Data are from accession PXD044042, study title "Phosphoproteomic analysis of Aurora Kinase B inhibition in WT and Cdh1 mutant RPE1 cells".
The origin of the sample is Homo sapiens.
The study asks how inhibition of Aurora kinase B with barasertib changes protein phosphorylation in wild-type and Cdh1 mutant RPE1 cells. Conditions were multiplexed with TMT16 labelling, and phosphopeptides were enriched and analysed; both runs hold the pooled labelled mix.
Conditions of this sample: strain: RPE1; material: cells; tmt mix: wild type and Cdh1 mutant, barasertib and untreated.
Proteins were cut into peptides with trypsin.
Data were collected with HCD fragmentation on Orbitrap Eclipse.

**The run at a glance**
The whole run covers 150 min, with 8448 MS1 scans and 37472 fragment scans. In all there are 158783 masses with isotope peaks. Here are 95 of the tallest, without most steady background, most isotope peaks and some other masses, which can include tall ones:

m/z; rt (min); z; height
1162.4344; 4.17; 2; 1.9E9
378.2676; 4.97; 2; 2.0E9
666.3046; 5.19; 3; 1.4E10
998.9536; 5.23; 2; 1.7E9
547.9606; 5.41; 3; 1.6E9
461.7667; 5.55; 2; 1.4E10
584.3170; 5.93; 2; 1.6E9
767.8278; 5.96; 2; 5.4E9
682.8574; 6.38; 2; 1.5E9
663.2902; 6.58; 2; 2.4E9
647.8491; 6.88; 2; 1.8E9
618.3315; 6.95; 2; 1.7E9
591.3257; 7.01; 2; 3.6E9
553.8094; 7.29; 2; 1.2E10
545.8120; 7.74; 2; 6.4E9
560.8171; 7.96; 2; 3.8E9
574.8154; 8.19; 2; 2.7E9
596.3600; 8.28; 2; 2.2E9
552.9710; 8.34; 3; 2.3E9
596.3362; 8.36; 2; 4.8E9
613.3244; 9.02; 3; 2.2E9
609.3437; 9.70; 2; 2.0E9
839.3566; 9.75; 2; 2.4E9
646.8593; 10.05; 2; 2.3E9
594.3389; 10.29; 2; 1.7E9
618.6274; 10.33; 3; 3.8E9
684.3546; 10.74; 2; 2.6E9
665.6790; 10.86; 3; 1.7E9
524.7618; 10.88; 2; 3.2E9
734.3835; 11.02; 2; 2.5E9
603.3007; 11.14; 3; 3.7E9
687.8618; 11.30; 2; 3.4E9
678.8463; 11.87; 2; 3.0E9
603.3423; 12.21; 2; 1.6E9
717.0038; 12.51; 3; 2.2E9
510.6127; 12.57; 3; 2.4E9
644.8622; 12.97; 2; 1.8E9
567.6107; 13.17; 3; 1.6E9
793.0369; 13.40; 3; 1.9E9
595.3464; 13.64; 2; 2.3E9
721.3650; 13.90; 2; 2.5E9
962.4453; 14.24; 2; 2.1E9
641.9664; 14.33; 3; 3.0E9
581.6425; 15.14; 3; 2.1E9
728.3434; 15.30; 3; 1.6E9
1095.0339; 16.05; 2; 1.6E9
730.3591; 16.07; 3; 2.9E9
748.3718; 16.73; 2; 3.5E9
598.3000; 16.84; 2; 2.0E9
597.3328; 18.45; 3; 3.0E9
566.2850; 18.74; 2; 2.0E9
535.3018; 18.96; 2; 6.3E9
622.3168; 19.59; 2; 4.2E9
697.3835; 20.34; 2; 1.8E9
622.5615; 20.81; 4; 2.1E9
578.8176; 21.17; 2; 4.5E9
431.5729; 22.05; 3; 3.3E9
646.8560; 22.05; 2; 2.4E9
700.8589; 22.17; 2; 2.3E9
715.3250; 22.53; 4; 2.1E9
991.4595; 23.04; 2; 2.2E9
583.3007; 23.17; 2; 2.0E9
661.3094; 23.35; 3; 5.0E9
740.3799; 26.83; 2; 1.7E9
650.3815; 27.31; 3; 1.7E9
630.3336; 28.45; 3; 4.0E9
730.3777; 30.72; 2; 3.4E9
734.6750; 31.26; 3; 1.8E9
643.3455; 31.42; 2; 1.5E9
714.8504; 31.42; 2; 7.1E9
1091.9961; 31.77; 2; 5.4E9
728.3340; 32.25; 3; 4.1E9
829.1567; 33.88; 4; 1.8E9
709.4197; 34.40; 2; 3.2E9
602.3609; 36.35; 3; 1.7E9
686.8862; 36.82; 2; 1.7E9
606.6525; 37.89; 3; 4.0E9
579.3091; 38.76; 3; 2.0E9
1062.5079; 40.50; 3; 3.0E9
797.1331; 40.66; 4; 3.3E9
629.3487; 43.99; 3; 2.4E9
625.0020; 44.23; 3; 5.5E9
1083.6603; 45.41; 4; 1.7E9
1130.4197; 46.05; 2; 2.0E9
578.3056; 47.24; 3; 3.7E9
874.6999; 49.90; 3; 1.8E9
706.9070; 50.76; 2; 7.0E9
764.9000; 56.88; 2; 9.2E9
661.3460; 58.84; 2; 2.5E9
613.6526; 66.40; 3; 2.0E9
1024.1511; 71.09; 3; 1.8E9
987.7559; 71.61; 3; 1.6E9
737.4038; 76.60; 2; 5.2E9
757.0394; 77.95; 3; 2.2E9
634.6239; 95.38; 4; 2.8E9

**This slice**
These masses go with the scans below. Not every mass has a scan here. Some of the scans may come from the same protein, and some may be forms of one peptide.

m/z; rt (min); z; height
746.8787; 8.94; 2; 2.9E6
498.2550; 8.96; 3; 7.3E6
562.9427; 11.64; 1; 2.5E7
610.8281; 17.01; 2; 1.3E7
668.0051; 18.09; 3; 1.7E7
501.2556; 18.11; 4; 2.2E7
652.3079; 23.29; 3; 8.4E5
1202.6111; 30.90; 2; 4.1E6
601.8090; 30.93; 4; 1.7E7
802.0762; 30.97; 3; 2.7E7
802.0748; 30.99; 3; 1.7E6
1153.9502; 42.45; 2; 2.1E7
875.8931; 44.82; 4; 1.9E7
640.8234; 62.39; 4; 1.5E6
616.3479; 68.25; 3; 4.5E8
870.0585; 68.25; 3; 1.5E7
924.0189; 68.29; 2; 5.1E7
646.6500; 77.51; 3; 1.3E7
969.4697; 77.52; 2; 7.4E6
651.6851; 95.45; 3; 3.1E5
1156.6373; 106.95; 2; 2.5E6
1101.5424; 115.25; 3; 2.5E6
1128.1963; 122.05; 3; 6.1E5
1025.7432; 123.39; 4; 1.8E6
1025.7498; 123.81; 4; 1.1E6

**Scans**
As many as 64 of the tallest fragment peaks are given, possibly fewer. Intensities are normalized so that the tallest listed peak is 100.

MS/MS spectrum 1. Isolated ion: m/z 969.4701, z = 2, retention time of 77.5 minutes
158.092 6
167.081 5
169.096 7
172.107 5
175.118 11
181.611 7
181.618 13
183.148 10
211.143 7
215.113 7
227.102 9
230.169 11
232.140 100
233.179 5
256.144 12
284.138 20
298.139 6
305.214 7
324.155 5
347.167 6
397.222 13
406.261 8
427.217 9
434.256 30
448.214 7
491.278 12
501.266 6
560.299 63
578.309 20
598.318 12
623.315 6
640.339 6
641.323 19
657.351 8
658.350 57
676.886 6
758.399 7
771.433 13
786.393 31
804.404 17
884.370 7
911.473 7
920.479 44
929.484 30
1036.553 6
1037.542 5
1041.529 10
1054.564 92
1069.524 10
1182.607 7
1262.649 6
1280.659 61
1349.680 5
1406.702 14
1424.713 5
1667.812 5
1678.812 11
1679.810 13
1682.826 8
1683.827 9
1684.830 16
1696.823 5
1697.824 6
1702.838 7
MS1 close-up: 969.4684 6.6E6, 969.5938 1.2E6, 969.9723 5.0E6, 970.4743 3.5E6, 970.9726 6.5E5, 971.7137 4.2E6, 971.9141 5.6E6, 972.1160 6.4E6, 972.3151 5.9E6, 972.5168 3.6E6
Sequence: [+304.2071]-EGS[+79.9663]PEPWLPLTDGR
Certainty: high, 99%
Fragment matches: 232.140: y2 | 1054.564: y9 | 560.299: b3-H3PO4 | 1280.659: y11 | 658.350: y6 | 920.479: precursor-H3PO4++ | 786.393: b5-H3PO4 | 434.256: b1 | 284.138: int PW | 641.323: y6-NH3 | 1406.702: y13-H3PO4 | 771.433: y7 | 397.222: int PWL | 256.144: int PW-CO | 491.278: b2 | 175.118: y1 | 183.148: int LP-CO | 1069.524: b7-H3PO4 | 427.217: int PLTD | 227.102: int PE | 657.351: b4-H3PO4 | 406.261: a1 | 211.143: int LP | 1182.607: b8-H3PO4 | 448.214: y4 | 215.113: y2-NH3 | 305.214: tag ion | 884.370: b5 | 158.092: y1-NH3 | 1036.553: y9-H2O | 347.167: y3 | 1262.649: y11-H2O | 640.339: y6-H2O | 623.315: int PEPWL | 1349.680: y12-H3PO4 | 1037.542: y9-NH3 | 324.155: int PEP

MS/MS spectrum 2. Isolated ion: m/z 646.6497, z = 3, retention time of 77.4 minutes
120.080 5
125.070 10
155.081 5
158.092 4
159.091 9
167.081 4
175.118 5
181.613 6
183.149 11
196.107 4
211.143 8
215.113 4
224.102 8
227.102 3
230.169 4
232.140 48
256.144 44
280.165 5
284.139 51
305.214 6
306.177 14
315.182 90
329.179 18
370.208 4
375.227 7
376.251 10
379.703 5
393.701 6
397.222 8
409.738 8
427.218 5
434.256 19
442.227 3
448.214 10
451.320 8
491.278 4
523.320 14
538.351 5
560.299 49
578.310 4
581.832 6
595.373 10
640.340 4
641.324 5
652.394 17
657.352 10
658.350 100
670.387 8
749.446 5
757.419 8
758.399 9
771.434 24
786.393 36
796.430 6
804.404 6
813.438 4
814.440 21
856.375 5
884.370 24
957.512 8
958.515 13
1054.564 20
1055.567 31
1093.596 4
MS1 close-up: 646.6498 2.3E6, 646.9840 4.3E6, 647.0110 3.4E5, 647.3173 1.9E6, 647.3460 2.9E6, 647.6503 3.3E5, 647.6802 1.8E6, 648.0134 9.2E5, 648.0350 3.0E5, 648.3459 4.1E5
Same neutral mass as scan 1, at another charge and at about the same time. The peaks in common include that scan's b2, b5, y1, y2, y4, y6, y7 and y9.
Sequence: [+304.2071]-EGS[+79.9663]PEPWLPLTDGR
Certainty: high, 99%
Fragment matches: 658.350: y6 | 284.139: int PW | 560.299: b3-H3PO4 | 232.140: y2 | 256.144: int PW-CO | 786.393: b5-H3PO4 | 771.434: y7 | 884.370: b5 | 1054.564: y9 | 434.256: b1 | 183.149: int LP-CO | 448.214: y4 | 657.352: b4-H3PO4 | 159.091: imm W | 957.512: y8 | 397.222: int PWL | 211.143: int LP | 305.214: tag ion | 641.324: y6-NH3 | 856.375: a5 | 175.118: y1 | 427.218: int PLTD | 491.278: b2 | 215.113: y2-NH3 | 158.092: y1-NH3 | 640.340: y6-H2O | 227.102: int PE

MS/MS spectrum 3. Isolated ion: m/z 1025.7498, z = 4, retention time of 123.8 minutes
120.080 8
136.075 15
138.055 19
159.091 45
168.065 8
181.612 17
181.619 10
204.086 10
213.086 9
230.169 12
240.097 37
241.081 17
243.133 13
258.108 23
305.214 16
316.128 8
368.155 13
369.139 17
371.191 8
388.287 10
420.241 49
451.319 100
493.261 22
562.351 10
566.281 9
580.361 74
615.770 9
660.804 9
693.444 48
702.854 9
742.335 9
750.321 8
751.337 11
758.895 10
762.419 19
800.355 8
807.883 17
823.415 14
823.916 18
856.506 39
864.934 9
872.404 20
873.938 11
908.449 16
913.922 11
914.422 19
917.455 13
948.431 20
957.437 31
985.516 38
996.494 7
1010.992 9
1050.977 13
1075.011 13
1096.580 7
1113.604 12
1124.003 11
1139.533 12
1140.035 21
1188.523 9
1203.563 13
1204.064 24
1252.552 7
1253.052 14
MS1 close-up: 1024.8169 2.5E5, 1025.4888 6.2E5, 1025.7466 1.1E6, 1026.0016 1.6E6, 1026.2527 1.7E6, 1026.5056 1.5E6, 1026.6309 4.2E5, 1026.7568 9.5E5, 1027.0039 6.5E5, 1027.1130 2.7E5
Sequence: [+304.2071]-DWRPGS[+79.9663]PGTYLETSWEEQLLEQQEYLEK[+304.2071]
Certainty: high, 98%
Fragment matches: 451.319: y1 | 580.361: y2 | 420.241: b1 | 693.444: y3 | 159.091: imm W | 856.506: y4 | 985.516: b6-H3PO4 | 240.097: int EQ-H2O | 957.437: b14-H2O++ | 1204.064: b18-H3PO4++ 13C | 258.108: int EQ | 493.261: b6-H3PO4++ | 1140.035: b17-H3PO4++ 13C | 872.404: b12++ | 914.422: b13-NH3++ | 762.419: b3 | 823.916: b12-H3PO4++ 13C | 807.883: b11++ | 305.214: tag ion | 136.075: imm Y | 823.415: b12-H3PO4++ | 1253.052: b18++ 13C | 1075.011: b16-H3PO4++ | 917.455: b14-H3PO4++ | 243.133: int LE | 1050.977: b15-NH3++ | 1203.563: b18-H3PO4++ | 1139.533: b17-H3PO4++ | 1113.604: y6 | 1124.003: b16++ | 913.922: b13-H2O++ | 751.337: b10++ | 873.938: b13-H3PO4++ | 758.895: b11-H3PO4++ | 562.351: y2-H2O | 660.804: b9-H2O++ | 742.335: b10-H2O++ | 1188.523: b17++ | 371.191: int EQL | 316.128: int WE | 1096.580: y6-NH3 | 1252.552: b18++

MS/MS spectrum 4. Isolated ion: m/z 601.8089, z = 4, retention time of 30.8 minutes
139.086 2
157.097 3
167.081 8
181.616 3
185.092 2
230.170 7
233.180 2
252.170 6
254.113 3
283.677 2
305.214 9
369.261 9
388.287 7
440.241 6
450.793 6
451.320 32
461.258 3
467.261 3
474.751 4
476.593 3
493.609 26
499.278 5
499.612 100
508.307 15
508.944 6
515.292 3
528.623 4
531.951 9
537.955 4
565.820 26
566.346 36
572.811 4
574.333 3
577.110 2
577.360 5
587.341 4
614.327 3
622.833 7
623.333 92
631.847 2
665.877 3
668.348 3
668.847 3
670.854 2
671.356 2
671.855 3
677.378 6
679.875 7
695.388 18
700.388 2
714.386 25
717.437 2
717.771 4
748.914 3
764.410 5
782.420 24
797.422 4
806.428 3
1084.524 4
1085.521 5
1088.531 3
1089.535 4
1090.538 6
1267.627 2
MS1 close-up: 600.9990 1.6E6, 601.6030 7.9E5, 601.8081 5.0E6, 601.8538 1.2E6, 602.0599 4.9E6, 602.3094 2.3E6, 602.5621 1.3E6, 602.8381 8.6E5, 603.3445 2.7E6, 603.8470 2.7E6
Sequence: [+304.2071]-K[+304.2071]YDDDIS[+79.9663]PSEDK[+304.2071]
Certainty: high, 99%
Fragment matches: 623.333: b5++ | 566.346: y2 | 451.320: y1 | 565.820: b4++ | 714.386: b7-H3PO4++ | 782.420: y4 | 695.388: y3 | 508.307: b3++ | 369.261: b1++ | 305.214: tag ion | 167.081: int PS-H2O | 679.875: b6++ | 450.793: b2++ | 440.241: y5++ | 677.378: y3-H2O | 764.410: y4-H2O | 474.751: y6-H3PO4++ | 671.855: b6-NH3++ 13C | 157.097: int PS-CO | 614.327: b5-H2O++ | 806.428: b9-H3PO4++ | 671.356: b6-NH3++ | 283.677: y2++ | 185.092: int PS

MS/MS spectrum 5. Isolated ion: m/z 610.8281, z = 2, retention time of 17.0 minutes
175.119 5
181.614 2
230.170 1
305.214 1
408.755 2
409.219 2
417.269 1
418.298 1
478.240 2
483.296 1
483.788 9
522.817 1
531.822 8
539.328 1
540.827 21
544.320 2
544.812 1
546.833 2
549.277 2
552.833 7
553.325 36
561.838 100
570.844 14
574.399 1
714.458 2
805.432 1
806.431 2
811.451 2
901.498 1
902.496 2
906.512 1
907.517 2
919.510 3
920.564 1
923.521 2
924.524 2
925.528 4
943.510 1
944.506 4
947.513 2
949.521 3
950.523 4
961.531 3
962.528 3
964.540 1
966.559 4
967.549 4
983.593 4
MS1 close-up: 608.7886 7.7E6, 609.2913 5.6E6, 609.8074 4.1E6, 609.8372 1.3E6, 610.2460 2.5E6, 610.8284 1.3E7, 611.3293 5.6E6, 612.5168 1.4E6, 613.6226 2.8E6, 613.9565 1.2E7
Sequence: [+304.2071]-LRAS[+79.9663]FSR
Certainty: fairly high, 90%
Fragment matches: 561.838: precursor-H3PO4++ | 175.119: y1 | 549.277: y5-H3PO4 | 478.240: y4-H3PO4 | 409.219: y3 | 714.458: b4-H3PO4 | 574.399: b2 | 418.298: b1 | 305.214: tag ion

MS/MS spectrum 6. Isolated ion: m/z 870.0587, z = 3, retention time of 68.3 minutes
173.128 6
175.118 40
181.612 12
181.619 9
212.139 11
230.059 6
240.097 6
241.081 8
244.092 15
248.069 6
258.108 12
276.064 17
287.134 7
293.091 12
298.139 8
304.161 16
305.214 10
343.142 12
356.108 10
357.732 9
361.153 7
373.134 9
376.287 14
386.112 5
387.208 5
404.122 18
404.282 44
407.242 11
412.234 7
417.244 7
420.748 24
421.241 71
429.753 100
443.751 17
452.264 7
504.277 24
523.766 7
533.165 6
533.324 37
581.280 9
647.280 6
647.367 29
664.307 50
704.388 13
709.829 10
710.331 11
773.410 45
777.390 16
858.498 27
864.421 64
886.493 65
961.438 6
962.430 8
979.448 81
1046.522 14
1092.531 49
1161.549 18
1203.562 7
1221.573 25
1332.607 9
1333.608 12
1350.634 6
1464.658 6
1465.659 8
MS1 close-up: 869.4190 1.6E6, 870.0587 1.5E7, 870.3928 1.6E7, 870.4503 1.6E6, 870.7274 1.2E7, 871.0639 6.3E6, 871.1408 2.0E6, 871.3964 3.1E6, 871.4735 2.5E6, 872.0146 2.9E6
Sequence: [+304.2071]-VENGS[+79.9663]LC[+57.0215]DQEIDSIC[+57.0215]SIER
Certainty: high, 99%
Fragment matches: 979.448: y8 | 886.493: b6-H3PO4 | 864.421: y7 | 664.307: y5 | 1092.531: y9 | 773.410: b5-H3PO4 | 404.282: b1 | 175.118: y1 | 533.324: b2 | 647.367: b3 | 1221.573: y10 | 504.277: y4 | 1161.549: b8-H3PO4 | 404.122: int C[+57.0215]DQ | 276.064: int C[+57.0215]D | 304.161: y2 | 777.390: y6 | 244.092: int EN | 376.287: a1 | 1046.522: b7-H3PO4 | 704.388: b4 | 258.108: int QE | 1333.608: y11-NH3 13C | 343.142: int SIC[+57.0215]-H2O | 305.214: tag ion | 1332.607: y11-NH3 | 373.134: int DQE | 1465.659: y12 13C | 962.430: y8-NH3 | 361.153: int SIC[+57.0215] | 417.244: y3 | 1203.562: y10-H2O | 287.134: y2-NH3 | 230.059: int C[+57.0215]S-H2O | 647.280: y5-NH3 | 1464.658: y12 | 248.069: int C[+57.0215]S | 961.438: y8-H2O | 533.165: int C[+57.0215]DQE | 240.097: int QE-H2O

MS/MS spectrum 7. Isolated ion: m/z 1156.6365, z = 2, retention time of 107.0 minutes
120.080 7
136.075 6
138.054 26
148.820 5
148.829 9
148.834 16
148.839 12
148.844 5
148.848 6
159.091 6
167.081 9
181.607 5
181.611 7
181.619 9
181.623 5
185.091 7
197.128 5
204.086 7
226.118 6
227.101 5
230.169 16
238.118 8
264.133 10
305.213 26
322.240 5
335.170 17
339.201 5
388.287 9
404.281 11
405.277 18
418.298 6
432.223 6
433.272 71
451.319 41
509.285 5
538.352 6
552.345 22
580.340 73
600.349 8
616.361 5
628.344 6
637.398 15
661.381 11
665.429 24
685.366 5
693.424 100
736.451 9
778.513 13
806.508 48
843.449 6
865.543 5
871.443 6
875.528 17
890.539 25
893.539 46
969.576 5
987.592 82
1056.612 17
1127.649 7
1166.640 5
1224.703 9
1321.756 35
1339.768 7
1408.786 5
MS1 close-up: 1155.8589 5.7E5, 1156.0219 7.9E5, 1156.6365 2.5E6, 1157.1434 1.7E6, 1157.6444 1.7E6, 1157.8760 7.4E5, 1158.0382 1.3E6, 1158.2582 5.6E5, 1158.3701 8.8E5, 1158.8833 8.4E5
Sequence: [+304.2071]-QFLISPPAS[+79.9663]PPVGWK[+304.2071]
Certainty: high, 99%
Fragment matches: 693.424: b3 | 987.592: y6 | 580.340: b2 | 433.272: b1 | 806.508: b4 | 893.539: b5 | 451.319: y1 | 1321.756: y10-H3PO4 | 305.213: tag ion | 890.539: y5 | 665.429: a3 | 552.345: a2 | 405.277: a1 | 1056.612: y7-H3PO4 | 875.528: b5-H2O | 637.398: y2 | 778.513: a4 | 661.381: y10-H3PO4++ | 167.081: int SP-H2O | 1224.703: y9-H3PO4 | 1127.649: y8-H3PO4 | 185.091: int SP | 120.080: imm F | 159.091: imm W | 1408.786: y11-H3PO4 | 865.543: a5 | 197.128: int PV

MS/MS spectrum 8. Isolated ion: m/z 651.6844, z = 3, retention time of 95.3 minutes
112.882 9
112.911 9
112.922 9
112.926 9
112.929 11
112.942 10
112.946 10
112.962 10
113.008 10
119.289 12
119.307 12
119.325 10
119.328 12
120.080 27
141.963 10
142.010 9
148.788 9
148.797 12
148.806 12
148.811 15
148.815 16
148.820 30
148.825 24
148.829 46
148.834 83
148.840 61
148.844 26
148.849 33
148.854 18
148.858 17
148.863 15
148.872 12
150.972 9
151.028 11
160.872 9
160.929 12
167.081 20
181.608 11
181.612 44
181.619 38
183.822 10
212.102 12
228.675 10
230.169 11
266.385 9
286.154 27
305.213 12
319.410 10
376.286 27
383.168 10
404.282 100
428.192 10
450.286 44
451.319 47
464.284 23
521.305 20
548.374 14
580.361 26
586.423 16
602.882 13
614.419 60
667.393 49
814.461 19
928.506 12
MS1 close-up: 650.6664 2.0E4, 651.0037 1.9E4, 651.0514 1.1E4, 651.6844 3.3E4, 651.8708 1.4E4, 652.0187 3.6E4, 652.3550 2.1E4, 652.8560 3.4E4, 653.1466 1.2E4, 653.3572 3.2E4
Sequence: [+304.2071]-VPLFS[+79.9663]PNFSEK[+304.2071]
Certainty: high, 99%
Fragment matches: 404.282: b1 | 614.419: b3 | 667.393: y3 | 451.319: y1 | 120.080: imm F | 376.286: a1 | 580.361: y2 | 814.461: y4 | 586.423: a3 | 928.506: y5 | 305.213: tag ion

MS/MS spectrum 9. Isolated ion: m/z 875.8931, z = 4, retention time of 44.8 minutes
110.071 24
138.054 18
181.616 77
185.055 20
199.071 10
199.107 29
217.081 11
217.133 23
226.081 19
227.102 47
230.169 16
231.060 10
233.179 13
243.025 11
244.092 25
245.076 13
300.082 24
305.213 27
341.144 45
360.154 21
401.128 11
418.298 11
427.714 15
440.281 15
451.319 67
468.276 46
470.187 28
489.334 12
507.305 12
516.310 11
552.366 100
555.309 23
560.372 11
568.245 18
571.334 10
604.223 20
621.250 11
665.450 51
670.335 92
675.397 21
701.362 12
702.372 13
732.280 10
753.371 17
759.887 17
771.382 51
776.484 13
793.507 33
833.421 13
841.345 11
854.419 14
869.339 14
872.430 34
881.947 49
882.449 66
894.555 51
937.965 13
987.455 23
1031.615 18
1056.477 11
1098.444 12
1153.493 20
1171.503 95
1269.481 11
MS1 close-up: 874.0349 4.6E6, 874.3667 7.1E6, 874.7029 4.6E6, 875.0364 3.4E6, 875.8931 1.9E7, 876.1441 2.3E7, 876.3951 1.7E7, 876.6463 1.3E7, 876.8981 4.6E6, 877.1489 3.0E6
Sequence: [+304.2071]-YSDTTDS[+79.9663]DPENEPFDEDQHTQITK[+304.2071]
Certainty: high, 99%
Fragment matches: 552.366: y2 | 1171.503: b8-H3PO4 | 670.335: b3 | 451.319: y1 | 882.449: y12++ 13C | 771.382: b4 | 665.450: y3 | 894.555: y5 | 881.947: y12++ | 227.102: int PE | 468.276: b1 | 341.144: int PEN | 872.430: b5 | 793.507: y4 | 199.107: int PE-CO | 470.187: int PENE | 305.213: tag ion | 244.092: int EN | 110.071: imm H | 987.455: b6 | 555.309: b2 | 360.154: int PFD | 604.223: int PFDED | 226.081: int EN-H2O | 1031.615: y6 | 753.371: b4-H2O | 759.887: y10++ | 440.281: a1 | 854.419: b5-H2O | 702.372: y9++ | 245.076: int DE | 776.484: y4-NH3 | 833.421: y11++ | 507.305: y6-H2O++ | 1056.477: b7-H3PO4 | 516.310: y6++ | 1269.481: b8 | 217.081: int DT | 732.280: int PFDEDQ | 199.071: int DT-H2O | 571.334: y7-H2O++

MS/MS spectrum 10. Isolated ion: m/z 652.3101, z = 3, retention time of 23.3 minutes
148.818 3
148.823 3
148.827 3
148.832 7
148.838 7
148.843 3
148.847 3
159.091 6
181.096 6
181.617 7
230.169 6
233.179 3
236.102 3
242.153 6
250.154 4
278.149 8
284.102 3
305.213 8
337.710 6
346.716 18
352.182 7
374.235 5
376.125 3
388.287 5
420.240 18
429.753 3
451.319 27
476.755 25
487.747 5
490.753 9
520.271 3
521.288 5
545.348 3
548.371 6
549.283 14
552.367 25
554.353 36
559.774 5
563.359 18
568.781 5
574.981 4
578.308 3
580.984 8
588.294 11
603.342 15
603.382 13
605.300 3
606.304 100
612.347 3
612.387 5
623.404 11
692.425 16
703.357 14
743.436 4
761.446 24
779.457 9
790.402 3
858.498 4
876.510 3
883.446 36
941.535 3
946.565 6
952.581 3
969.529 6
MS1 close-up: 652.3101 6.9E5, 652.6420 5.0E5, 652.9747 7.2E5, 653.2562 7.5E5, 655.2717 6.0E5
Sequence: [+304.2071]-DEGPPT[+79.9663]PSS[+79.9663]ATK[+304.2071]
Certainty: high, 98%
Fragment matches: 606.304: b3 | 883.446: b6-H3PO4 | 451.319: y1 | 552.367: y2 | 346.716: y4-H3PO4++ | 420.240: b1 | 692.425: y4-H3PO4 | 549.283: b2 | 703.357: b4 | 623.404: y3 | 588.294: b3-H2O | 779.457: y5-H3PO4 | 305.213: tag ion | 487.747: y6++ | 521.288: a2 | 876.510: y6-H3PO4 | 790.402: y4 | 578.308: a3 | 376.125: int PPT[+79.9663]

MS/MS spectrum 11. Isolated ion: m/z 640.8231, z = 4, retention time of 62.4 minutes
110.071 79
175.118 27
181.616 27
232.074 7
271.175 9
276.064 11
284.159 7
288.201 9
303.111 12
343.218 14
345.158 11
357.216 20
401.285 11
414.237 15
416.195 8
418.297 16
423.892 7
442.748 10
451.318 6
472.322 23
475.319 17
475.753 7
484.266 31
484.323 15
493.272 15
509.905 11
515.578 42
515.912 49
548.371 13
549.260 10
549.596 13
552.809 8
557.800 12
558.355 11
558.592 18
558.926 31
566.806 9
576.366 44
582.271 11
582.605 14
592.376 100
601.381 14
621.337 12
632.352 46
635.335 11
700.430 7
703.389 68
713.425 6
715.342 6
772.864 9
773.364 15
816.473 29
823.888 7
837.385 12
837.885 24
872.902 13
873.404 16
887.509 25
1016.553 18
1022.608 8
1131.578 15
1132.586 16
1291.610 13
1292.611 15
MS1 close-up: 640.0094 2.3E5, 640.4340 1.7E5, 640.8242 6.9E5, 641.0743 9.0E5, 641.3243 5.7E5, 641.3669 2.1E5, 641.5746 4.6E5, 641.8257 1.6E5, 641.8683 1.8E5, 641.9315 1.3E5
Sequence: [+304.2071]-IGTHNGTFHC[+57.0215]DEALAC[+57.0215]ALLR
Certainty: high, 99%
Fragment matches: 110.071: imm H | 703.389: y6 | 515.912: b11+++ 13C | 632.352: y5 | 576.366: b3 | 515.578: b11+++ | 484.266: b7-H2O++ | 558.926: b12+++ 13C | 816.473: y7 | 175.118: y1 | 887.509: y8 | 472.322: y4 | 357.216: b4++ | 1016.553: y9 | 558.592: b12+++ | 475.319: b2 | 873.404: b13++ 13C | 1132.586: y10 13C | 418.297: b1 | 493.272: b7++ | 414.237: b5++ | 1131.578: y10 | 1292.611: y11 13C | 773.364: b11++ 13C | 582.605: b13+++ 13C | 1291.610: y11 | 872.902: b13++ | 548.371: a3 | 837.385: b12++ | 557.800: b8-H2O++ | 303.111: int AC[+57.0215]A | 401.285: y3 | 558.355: b3-H2O | 582.271: b13+++ | 635.335: b9++ | 345.158: int LAC[+57.0215] | 276.064: int C[+57.0215]D | 442.748: b6++ | 772.864: b11++ | 271.175: y2-NH3 | 288.201: y2 | 566.806: b8++ | 416.195: int ALAC[+57.0215] | 232.074: int AC[+57.0215] | 423.892: b9+++ | 713.425: b4

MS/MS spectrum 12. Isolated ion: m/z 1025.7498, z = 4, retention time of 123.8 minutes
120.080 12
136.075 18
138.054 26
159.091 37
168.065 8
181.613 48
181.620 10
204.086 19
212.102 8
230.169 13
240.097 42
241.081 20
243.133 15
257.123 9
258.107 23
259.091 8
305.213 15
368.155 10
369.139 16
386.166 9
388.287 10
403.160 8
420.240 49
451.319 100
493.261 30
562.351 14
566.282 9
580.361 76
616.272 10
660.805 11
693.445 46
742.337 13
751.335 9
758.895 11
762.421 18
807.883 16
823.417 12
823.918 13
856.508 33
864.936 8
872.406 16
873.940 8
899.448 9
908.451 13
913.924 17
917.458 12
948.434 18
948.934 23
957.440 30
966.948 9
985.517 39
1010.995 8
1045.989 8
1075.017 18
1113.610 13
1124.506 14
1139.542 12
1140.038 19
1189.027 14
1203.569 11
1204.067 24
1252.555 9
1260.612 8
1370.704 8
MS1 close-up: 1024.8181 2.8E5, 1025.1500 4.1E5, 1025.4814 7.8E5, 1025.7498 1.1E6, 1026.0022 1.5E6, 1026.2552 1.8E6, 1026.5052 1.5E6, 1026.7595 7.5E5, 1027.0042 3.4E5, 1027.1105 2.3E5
Same precursor as scan 3 and at about the same time. Shared peaks include scan 3's b11++, b12++, b18++, y1, y2, y3, y4 and y6.
Sequence: [+304.2071]-DWRPGS[+79.9663]PGTYLETSWEEQLLEQQEYLEK[+304.2071]
Certainty: high, 98%
Fragment matches: 451.319: y1 | 580.361: y2 | 420.240: b1 | 693.445: y3 | 240.097: int EQ-H2O | 985.517: b6-H3PO4 | 159.091: imm W | 856.508: y4 | 957.440: b14-H2O++ | 493.261: b6-H3PO4++ | 1204.067: b18-H3PO4++ 13C | 258.107: int EQ | 241.081: int EE-H2O | 1140.038: b17-H3PO4++ 13C | 762.421: b3 | 1075.017: b16-H3PO4++ | 136.075: imm Y | 913.924: b13-H2O++ | 807.883: b11++ | 872.406: b12++ | 305.213: tag ion | 243.133: int LE | 562.351: y2-H2O | 742.337: b10-H2O++ | 823.918: b12-H3PO4++ 13C | 1113.610: y6 | 823.417: b12-H3PO4++ | 1139.542: b17-H3PO4++ | 917.458: b14-H3PO4++ | 660.805: b9-H2O++ | 1203.569: b18-H3PO4++ | 758.895: b11-H3PO4++ | 368.155: int EQQ-H2O | 257.123: int QQ | 1252.555: b18++ | 751.335: b10++ | 386.166: int EQQ | 259.091: int EE | 873.940: b13-H3PO4++ | 1370.704: y8 | 403.160: int SWE

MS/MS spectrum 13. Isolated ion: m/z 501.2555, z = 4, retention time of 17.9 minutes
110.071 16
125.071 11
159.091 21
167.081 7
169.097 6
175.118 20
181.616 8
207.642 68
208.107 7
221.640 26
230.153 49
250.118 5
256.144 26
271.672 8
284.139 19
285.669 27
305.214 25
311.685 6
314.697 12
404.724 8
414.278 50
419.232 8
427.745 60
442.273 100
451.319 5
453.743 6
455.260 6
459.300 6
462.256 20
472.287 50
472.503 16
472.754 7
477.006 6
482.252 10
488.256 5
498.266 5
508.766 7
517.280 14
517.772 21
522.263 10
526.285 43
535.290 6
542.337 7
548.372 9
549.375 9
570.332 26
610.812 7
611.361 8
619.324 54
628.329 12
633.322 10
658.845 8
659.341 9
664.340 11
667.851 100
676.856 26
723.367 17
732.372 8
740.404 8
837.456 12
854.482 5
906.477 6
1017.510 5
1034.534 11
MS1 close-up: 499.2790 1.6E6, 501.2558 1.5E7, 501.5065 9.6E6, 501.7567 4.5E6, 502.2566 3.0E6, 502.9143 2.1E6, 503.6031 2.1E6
Sequence: [+304.2071]-HQPWQS[+79.9663]PERPLSR
Certainty: high, 99%
Fragment matches: 667.851: y11-H3PO4++ | 442.273: b1 | 427.745: y7++ | 619.324: y10-H3PO4++ | 414.278: a1 | 472.287: y4 | 526.285: y9-H3PO4++ | 285.669: b2++ | 256.144: int PW-CO | 570.332: b2 | 221.640: b1++ | 305.214: tag ion | 159.091: imm W | 462.256: y8-H3PO4++ | 175.118: y1 | 284.139: int PW | 110.071: imm H | 314.697: y5++ | 837.456: y7-NH3 | 611.361: y5-NH3 | 419.232: y7-NH3++ | 740.404: y6-NH3 | 542.337: a2 | 455.260: y4-NH3 | 854.482: y7

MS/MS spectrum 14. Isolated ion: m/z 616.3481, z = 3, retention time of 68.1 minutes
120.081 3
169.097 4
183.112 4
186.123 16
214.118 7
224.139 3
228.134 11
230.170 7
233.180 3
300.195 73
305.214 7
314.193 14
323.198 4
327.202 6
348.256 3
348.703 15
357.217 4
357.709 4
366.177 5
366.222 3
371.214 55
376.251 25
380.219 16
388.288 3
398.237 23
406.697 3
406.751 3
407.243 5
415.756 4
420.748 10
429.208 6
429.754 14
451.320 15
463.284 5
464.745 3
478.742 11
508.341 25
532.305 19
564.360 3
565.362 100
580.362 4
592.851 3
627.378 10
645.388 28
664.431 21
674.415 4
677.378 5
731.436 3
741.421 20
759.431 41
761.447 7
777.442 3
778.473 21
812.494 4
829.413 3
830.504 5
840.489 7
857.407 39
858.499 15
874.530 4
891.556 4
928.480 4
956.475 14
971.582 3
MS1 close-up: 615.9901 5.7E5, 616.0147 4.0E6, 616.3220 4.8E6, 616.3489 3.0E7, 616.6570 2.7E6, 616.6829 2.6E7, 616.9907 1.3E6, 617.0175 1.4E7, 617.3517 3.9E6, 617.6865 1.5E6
Sequence: [+304.2071]-ASS[+79.9663]LNVLNVGGK[+304.2071]
Certainty: high, 98%
Fragment matches: 565.362: y3 | 759.431: b5-H3PO4 | 857.407: b5 | 645.388: b4-H3PO4 | 376.251: b1 | 508.341: y2 | 778.473: y5 | 664.431: y4 | 532.305: b3-H3PO4 | 186.123: int NV-CO | 451.320: y1 | 858.499: b6-H3PO4 | 956.475: b6 | 228.134: int LN | 761.447: y5-NH3 | 305.214: tag ion | 214.118: int NV | 327.202: int LNV | 463.284: b2 | 928.480: a6 | 891.556: y6 | 874.530: y6-NH3 | 829.413: a5 | 971.582: b7-H3PO4 | 348.256: a1

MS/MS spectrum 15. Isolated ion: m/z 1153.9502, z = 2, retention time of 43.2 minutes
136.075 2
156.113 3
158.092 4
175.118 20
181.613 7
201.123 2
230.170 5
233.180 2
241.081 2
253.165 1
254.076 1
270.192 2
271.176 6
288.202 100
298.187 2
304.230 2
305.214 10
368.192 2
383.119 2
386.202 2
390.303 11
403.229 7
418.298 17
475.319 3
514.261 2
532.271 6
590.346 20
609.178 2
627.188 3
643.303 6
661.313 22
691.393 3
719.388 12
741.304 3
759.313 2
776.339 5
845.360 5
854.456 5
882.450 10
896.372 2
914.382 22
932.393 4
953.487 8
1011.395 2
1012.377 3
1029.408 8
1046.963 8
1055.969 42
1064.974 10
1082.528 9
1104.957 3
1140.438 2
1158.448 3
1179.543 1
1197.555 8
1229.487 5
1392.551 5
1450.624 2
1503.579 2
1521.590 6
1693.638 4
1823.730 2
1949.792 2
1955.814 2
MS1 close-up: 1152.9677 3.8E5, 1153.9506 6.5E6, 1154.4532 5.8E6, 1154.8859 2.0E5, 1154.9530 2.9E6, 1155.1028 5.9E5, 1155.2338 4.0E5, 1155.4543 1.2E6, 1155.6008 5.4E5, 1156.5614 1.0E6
Sequence: [+304.2071]-IGDEYAEDS[+79.9663]S[+79.9663]DEEDIR
Certainty: high, 99%
Fragment matches: 288.202: y2 | 661.313: y5 | 175.118: y1 | 590.346: b3 | 418.298: b1 | 719.388: b4 | 390.303: a1 | 882.450: b5 | 305.214: tag ion | 1082.528: b7 | 1197.555: b8 | 953.487: b6 | 403.229: y3 | 532.271: y4 | 643.303: y5-H2O | 271.176: y2-NH3 | 854.456: a5 | 845.360: y7-H3PO4 | 776.339: y6 | 158.092: y1-NH3 | 1104.957: precursor-H3PO4++ | 475.319: b2 | 691.393: a4 | 514.261: y4-H2O | 136.075: imm Y | 270.192: y2-H2O | 386.202: y3-NH3 | 759.313: y6-NH3 | 1179.543: b8-H2O

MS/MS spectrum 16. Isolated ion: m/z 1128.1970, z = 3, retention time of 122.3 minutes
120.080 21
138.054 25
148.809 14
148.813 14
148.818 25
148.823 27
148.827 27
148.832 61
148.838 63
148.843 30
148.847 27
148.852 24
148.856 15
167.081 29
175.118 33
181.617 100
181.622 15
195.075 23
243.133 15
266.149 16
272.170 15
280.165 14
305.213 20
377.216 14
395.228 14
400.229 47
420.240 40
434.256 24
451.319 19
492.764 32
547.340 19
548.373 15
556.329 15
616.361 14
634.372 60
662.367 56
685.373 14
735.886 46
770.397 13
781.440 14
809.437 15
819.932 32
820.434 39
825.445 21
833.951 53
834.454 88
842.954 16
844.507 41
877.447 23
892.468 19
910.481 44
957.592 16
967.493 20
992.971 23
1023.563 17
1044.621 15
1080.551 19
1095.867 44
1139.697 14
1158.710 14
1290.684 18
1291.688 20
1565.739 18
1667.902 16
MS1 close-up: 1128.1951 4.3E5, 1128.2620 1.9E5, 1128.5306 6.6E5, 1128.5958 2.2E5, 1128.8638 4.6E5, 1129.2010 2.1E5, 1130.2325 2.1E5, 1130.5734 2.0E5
Sequence: [+304.2071]-DLEFTIYDDDDVS[+79.9663]PFLEGLEERPQR
Certainty: high, 99%
Fragment matches: 634.372: a3 | 662.367: b3 | 400.229: y3 | 735.886: y12++ | 910.481: b5 | 420.240: b1 | 820.434: y14-H3PO4++ 13C | 175.118: y1 | 819.932: y14-H3PO4++ | 492.764: y8++ | 877.447: y15-H3PO4++ | 120.080: imm F | 305.213: tag ion | 967.493: y8-NH3 | 892.468: b5-H2O | 1023.563: b6 | 809.437: b4 | 556.329: y4 | 685.373: y5 | 781.440: a4 | 770.397: y13-H3PO4++

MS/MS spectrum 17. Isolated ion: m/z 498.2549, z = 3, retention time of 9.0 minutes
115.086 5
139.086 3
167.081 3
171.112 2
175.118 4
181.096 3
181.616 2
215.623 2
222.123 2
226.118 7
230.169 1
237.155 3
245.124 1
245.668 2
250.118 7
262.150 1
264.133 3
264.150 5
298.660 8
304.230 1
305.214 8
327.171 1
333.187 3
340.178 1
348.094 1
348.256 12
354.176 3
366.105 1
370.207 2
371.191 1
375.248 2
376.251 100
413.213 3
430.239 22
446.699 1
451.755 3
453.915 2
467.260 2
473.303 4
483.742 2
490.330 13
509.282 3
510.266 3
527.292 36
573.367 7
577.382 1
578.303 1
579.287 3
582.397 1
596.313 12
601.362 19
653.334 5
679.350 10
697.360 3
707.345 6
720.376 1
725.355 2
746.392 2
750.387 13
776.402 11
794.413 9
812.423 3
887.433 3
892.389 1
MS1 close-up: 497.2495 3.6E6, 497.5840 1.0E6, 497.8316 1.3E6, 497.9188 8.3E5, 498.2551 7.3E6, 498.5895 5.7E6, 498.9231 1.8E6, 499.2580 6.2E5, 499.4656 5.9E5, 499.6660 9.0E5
Sequence: [+304.2071]-APQPTS[+79.9663]PPASR
Certainty: high, 99%
Fragment matches: 376.251: b1 | 527.292: y5 | 430.239: y4 | 601.362: b3 | 348.256: a1 | 596.313: y6-H3PO4 | 794.413: y8-H3PO4 | 305.214: tag ion | 298.660: y6-H3PO4++ | 573.367: a3 | 226.118: int PQ | 264.150: y5++ | 175.118: y1 | 473.303: b2 | 697.360: y7-H3PO4 | 333.187: y3 | 413.213: y4-NH3 | 510.266: y5-NH3 | 509.282: y5-H2O | 215.623: y4++ | 446.699: y8++ | 892.389: y8 | 366.105: int PTS[+79.9663] | 245.124: y2-NH3 | 262.150: y2 | 348.094: int PTS[+79.9663]-H2O

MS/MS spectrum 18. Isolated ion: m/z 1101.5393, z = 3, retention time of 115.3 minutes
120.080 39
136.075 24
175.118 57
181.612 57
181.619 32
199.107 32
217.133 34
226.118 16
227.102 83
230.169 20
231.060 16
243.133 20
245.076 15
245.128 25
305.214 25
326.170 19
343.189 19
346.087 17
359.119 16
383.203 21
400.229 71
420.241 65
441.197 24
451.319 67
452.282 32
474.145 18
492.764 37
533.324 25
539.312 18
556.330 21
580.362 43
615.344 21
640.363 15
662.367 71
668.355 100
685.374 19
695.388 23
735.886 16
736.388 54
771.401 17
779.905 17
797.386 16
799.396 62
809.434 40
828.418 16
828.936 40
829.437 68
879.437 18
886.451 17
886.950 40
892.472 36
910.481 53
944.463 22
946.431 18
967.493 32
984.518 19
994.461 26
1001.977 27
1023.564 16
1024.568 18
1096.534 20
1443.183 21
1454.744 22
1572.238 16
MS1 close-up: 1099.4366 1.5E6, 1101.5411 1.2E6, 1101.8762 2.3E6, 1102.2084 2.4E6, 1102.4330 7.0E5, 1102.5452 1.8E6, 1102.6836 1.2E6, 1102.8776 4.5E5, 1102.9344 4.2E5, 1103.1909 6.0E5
Compared with scan 16, this peptide measures about 79.97 Da lighter. The peaks in common include that scan's b5, b6, y1, y3, y4, y5, y8++ and y12++.
Sequence: [+304.2071]-DLEFTIYDDDDVSPFLEGLEERPQR
Certainty: high, 99%
Fragment matches: 662.367: b3 | 400.229: y3 | 829.437: y14++ 13C | 420.241: b1 | 175.118: y1 | 910.481: b5 | 809.434: b4 | 828.936: y14++ | 120.080: imm F | 492.764: y8++ | 892.472: b5-H2O | 217.133: int PF-CO | 967.493: y8-NH3 | 245.128: int PF | 305.214: tag ion | 533.324: b2 | 136.075: imm Y | 556.330: y4 | 1443.183: b22-H2O++ | 383.203: y3-NH3 | 1096.534: y9-NH3 | 243.133: int LE | 984.518: y8 | 343.189: y5++ | 685.374: y5 | 1024.568: b6 13C | 886.451: y15++ | 346.087: int DDD | 1023.564: b6 | 231.060: int DD | 797.386: y6-NH3 | 226.118: int PQ | 735.886: y12++

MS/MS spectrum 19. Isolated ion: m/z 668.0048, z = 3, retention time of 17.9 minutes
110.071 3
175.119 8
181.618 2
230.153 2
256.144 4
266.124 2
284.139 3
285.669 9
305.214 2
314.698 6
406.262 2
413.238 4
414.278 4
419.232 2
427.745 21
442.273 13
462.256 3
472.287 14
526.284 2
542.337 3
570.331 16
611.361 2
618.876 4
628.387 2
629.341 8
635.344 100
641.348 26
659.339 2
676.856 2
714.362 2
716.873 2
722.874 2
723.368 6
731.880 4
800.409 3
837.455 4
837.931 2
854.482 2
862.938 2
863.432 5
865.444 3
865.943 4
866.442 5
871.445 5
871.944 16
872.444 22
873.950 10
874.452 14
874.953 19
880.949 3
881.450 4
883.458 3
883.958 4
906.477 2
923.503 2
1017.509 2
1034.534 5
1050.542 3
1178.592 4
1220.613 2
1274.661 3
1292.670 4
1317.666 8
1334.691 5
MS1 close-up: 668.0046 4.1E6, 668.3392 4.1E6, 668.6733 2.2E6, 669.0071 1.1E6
Same neutral mass as scan 13, in a different charge state and at about the same time. Recurring here: that scan's b1, b2, b2++, y1, y4, y5++, y7 and y7++.
Sequence: [+304.2071]-HQPWQS[+79.9663]PERPLSR
Certainty: high, 99%
Fragment matches: 635.344: precursor-H3PO4+++ | 427.745: y7++ | 570.331: b2 | 472.287: y4 | 442.273: b1 | 285.669: b2++ | 175.119: y1 | 314.698: y5++ | 1334.691: y11-H3PO4 | 414.278: a1 | 837.455: y7-NH3 | 731.880: y12-H3PO4++ | 256.144: int PW-CO | 1050.542: b6-H3PO4 | 110.071: imm H | 462.256: y8-H3PO4++ | 542.337: a2 | 284.139: int PW | 716.873: b9-H3PO4++ | 854.482: y7 | 305.214: tag ion | 419.232: y7-NH3++ | 526.284: y9-H3PO4++ | 611.361: y5-NH3 | 628.387: y5 | 923.503: y8-H3PO4

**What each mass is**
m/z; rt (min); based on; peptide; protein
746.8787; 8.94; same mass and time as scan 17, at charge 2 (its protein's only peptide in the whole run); [+304.2071]-APQPTS[+79.9663]PPASR; DTX2 (rests on one peptide)
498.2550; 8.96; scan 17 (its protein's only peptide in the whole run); [+304.2071]-APQPTS[+79.9663]PPASR; DTX2 (rests on one peptide)
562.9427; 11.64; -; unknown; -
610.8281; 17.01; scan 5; [+304.2071]-LRAS[+79.9663]FSR; PLEKHN1
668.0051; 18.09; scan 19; [+304.2071]-HQPWQS[+79.9663]PERPLSR; ELAC2
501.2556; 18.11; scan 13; [+304.2071]-HQPWQS[+79.9663]PERPLSR; ELAC2
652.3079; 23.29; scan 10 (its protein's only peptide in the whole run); [+304.2071]-DEGPPT[+79.9663]PSS[+79.9663]ATK[+304.2071]; OSBPL5 (rests on one peptide)
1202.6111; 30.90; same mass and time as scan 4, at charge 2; [+304.2071]-K[+304.2071]YDDDIS[+79.9663]PSEDK[+304.2071]; KLC1 (or a close relative)
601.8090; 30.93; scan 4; [+304.2071]-K[+304.2071]YDDDIS[+79.9663]PSEDK[+304.2071]; KLC1 (or a close relative)
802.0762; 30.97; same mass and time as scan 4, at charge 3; [+304.2071]-K[+304.2071]YDDDIS[+79.9663]PSEDK[+304.2071]; KLC1 (or a close relative)
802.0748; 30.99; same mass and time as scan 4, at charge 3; [+304.2071]-K[+304.2071]YDDDIS[+79.9663]PSEDK[+304.2071]; KLC1 (or a close relative)
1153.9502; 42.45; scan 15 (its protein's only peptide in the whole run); [+304.2071]-IGDEYAEDS[+79.9663]S[+79.9663]DEEDIR; BOP1 (rests on one peptide)
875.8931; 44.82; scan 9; [+304.2071]-YSDTTDS[+79.9663]DPENEPFDEDQHTQITK[+304.2071]; PTEN
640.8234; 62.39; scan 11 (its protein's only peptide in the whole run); [+304.2071]-IGTHNGTFHC[+57.0215]DEALAC[+57.0215]ALLR; MYG1 (rests on one peptide)
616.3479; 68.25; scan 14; [+304.2071]-ASS[+79.9663]LNVLNVGGK[+304.2071]; KLC1 (or a close relative)
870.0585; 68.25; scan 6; [+304.2071]-VENGS[+79.9663]LC[+57.0215]DQEIDSIC[+57.0215]SIER; PTEN
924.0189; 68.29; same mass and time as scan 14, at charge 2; [+304.2071]-ASS[+79.9663]LNVLNVGGK[+304.2071]; KLC1 (or a close relative)
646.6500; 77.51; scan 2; [+304.2071]-EGS[+79.9663]PEPWLPLTDGR; PLEKHN1
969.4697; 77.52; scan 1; [+304.2071]-EGS[+79.9663]PEPWLPLTDGR; PLEKHN1
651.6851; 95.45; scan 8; [+304.2071]-VPLFS[+79.9663]PNFSEK[+304.2071]; ELAC2
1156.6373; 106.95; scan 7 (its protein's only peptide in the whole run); [+304.2071]-QFLISPPAS[+79.9663]PPVGWK[+304.2071]; RCAN1 (or a close relative) (rests on one peptide)
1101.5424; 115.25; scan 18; [+304.2071]-DLEFTIYDDDDVSPFLEGLEERPQR; PSMA1
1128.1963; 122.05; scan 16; [+304.2071]-DLEFTIYDDDDVS[+79.9663]PFLEGLEERPQR; PSMA1
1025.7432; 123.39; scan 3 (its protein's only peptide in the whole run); [+304.2071]-DWRPGS[+79.9663]PGTYLETSWEEQLLEQQEYLEK[+304.2071]; DIXDC1 (rests on one peptide)
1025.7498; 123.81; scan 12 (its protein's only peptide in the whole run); [+304.2071]-DWRPGS[+79.9663]PGTYLETSWEEQLLEQQEYLEK[+304.2071]; DIXDC1 (rests on one peptide)

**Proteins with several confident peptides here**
- Scans 1, 2 and 5: 2 peptides of Pleckstrin homology domain-containing family N member 1 (PLEKHN1, Q494U1). These scans cover residues 14-20 and 557-570 of its 611 residues.
- Scans 4 and 14: 2 peptides of Isoform N of Kinesin light chain 1 (KLC1, Q07866-6). These scans cover residues 156-167 and 589-600 of its 628 residues. Each could also come from a close relative.
- Scans 6 and 9: 2 peptides of Phosphatidylinositol 3,4,5-trisphosphate 3-phosphatase and dual-specificity protein phosphatase PTEN (PTEN, P60484). These scans cover residues 290-308 and 379-402 of its 403 residues.
- Scans 8, 13 and 19: 2 peptides of Zinc phosphodiesterase ELAC protein 2 (ELAC2, Q9BQ52). These scans cover residues 194-206 and 732-742 of its 826 residues.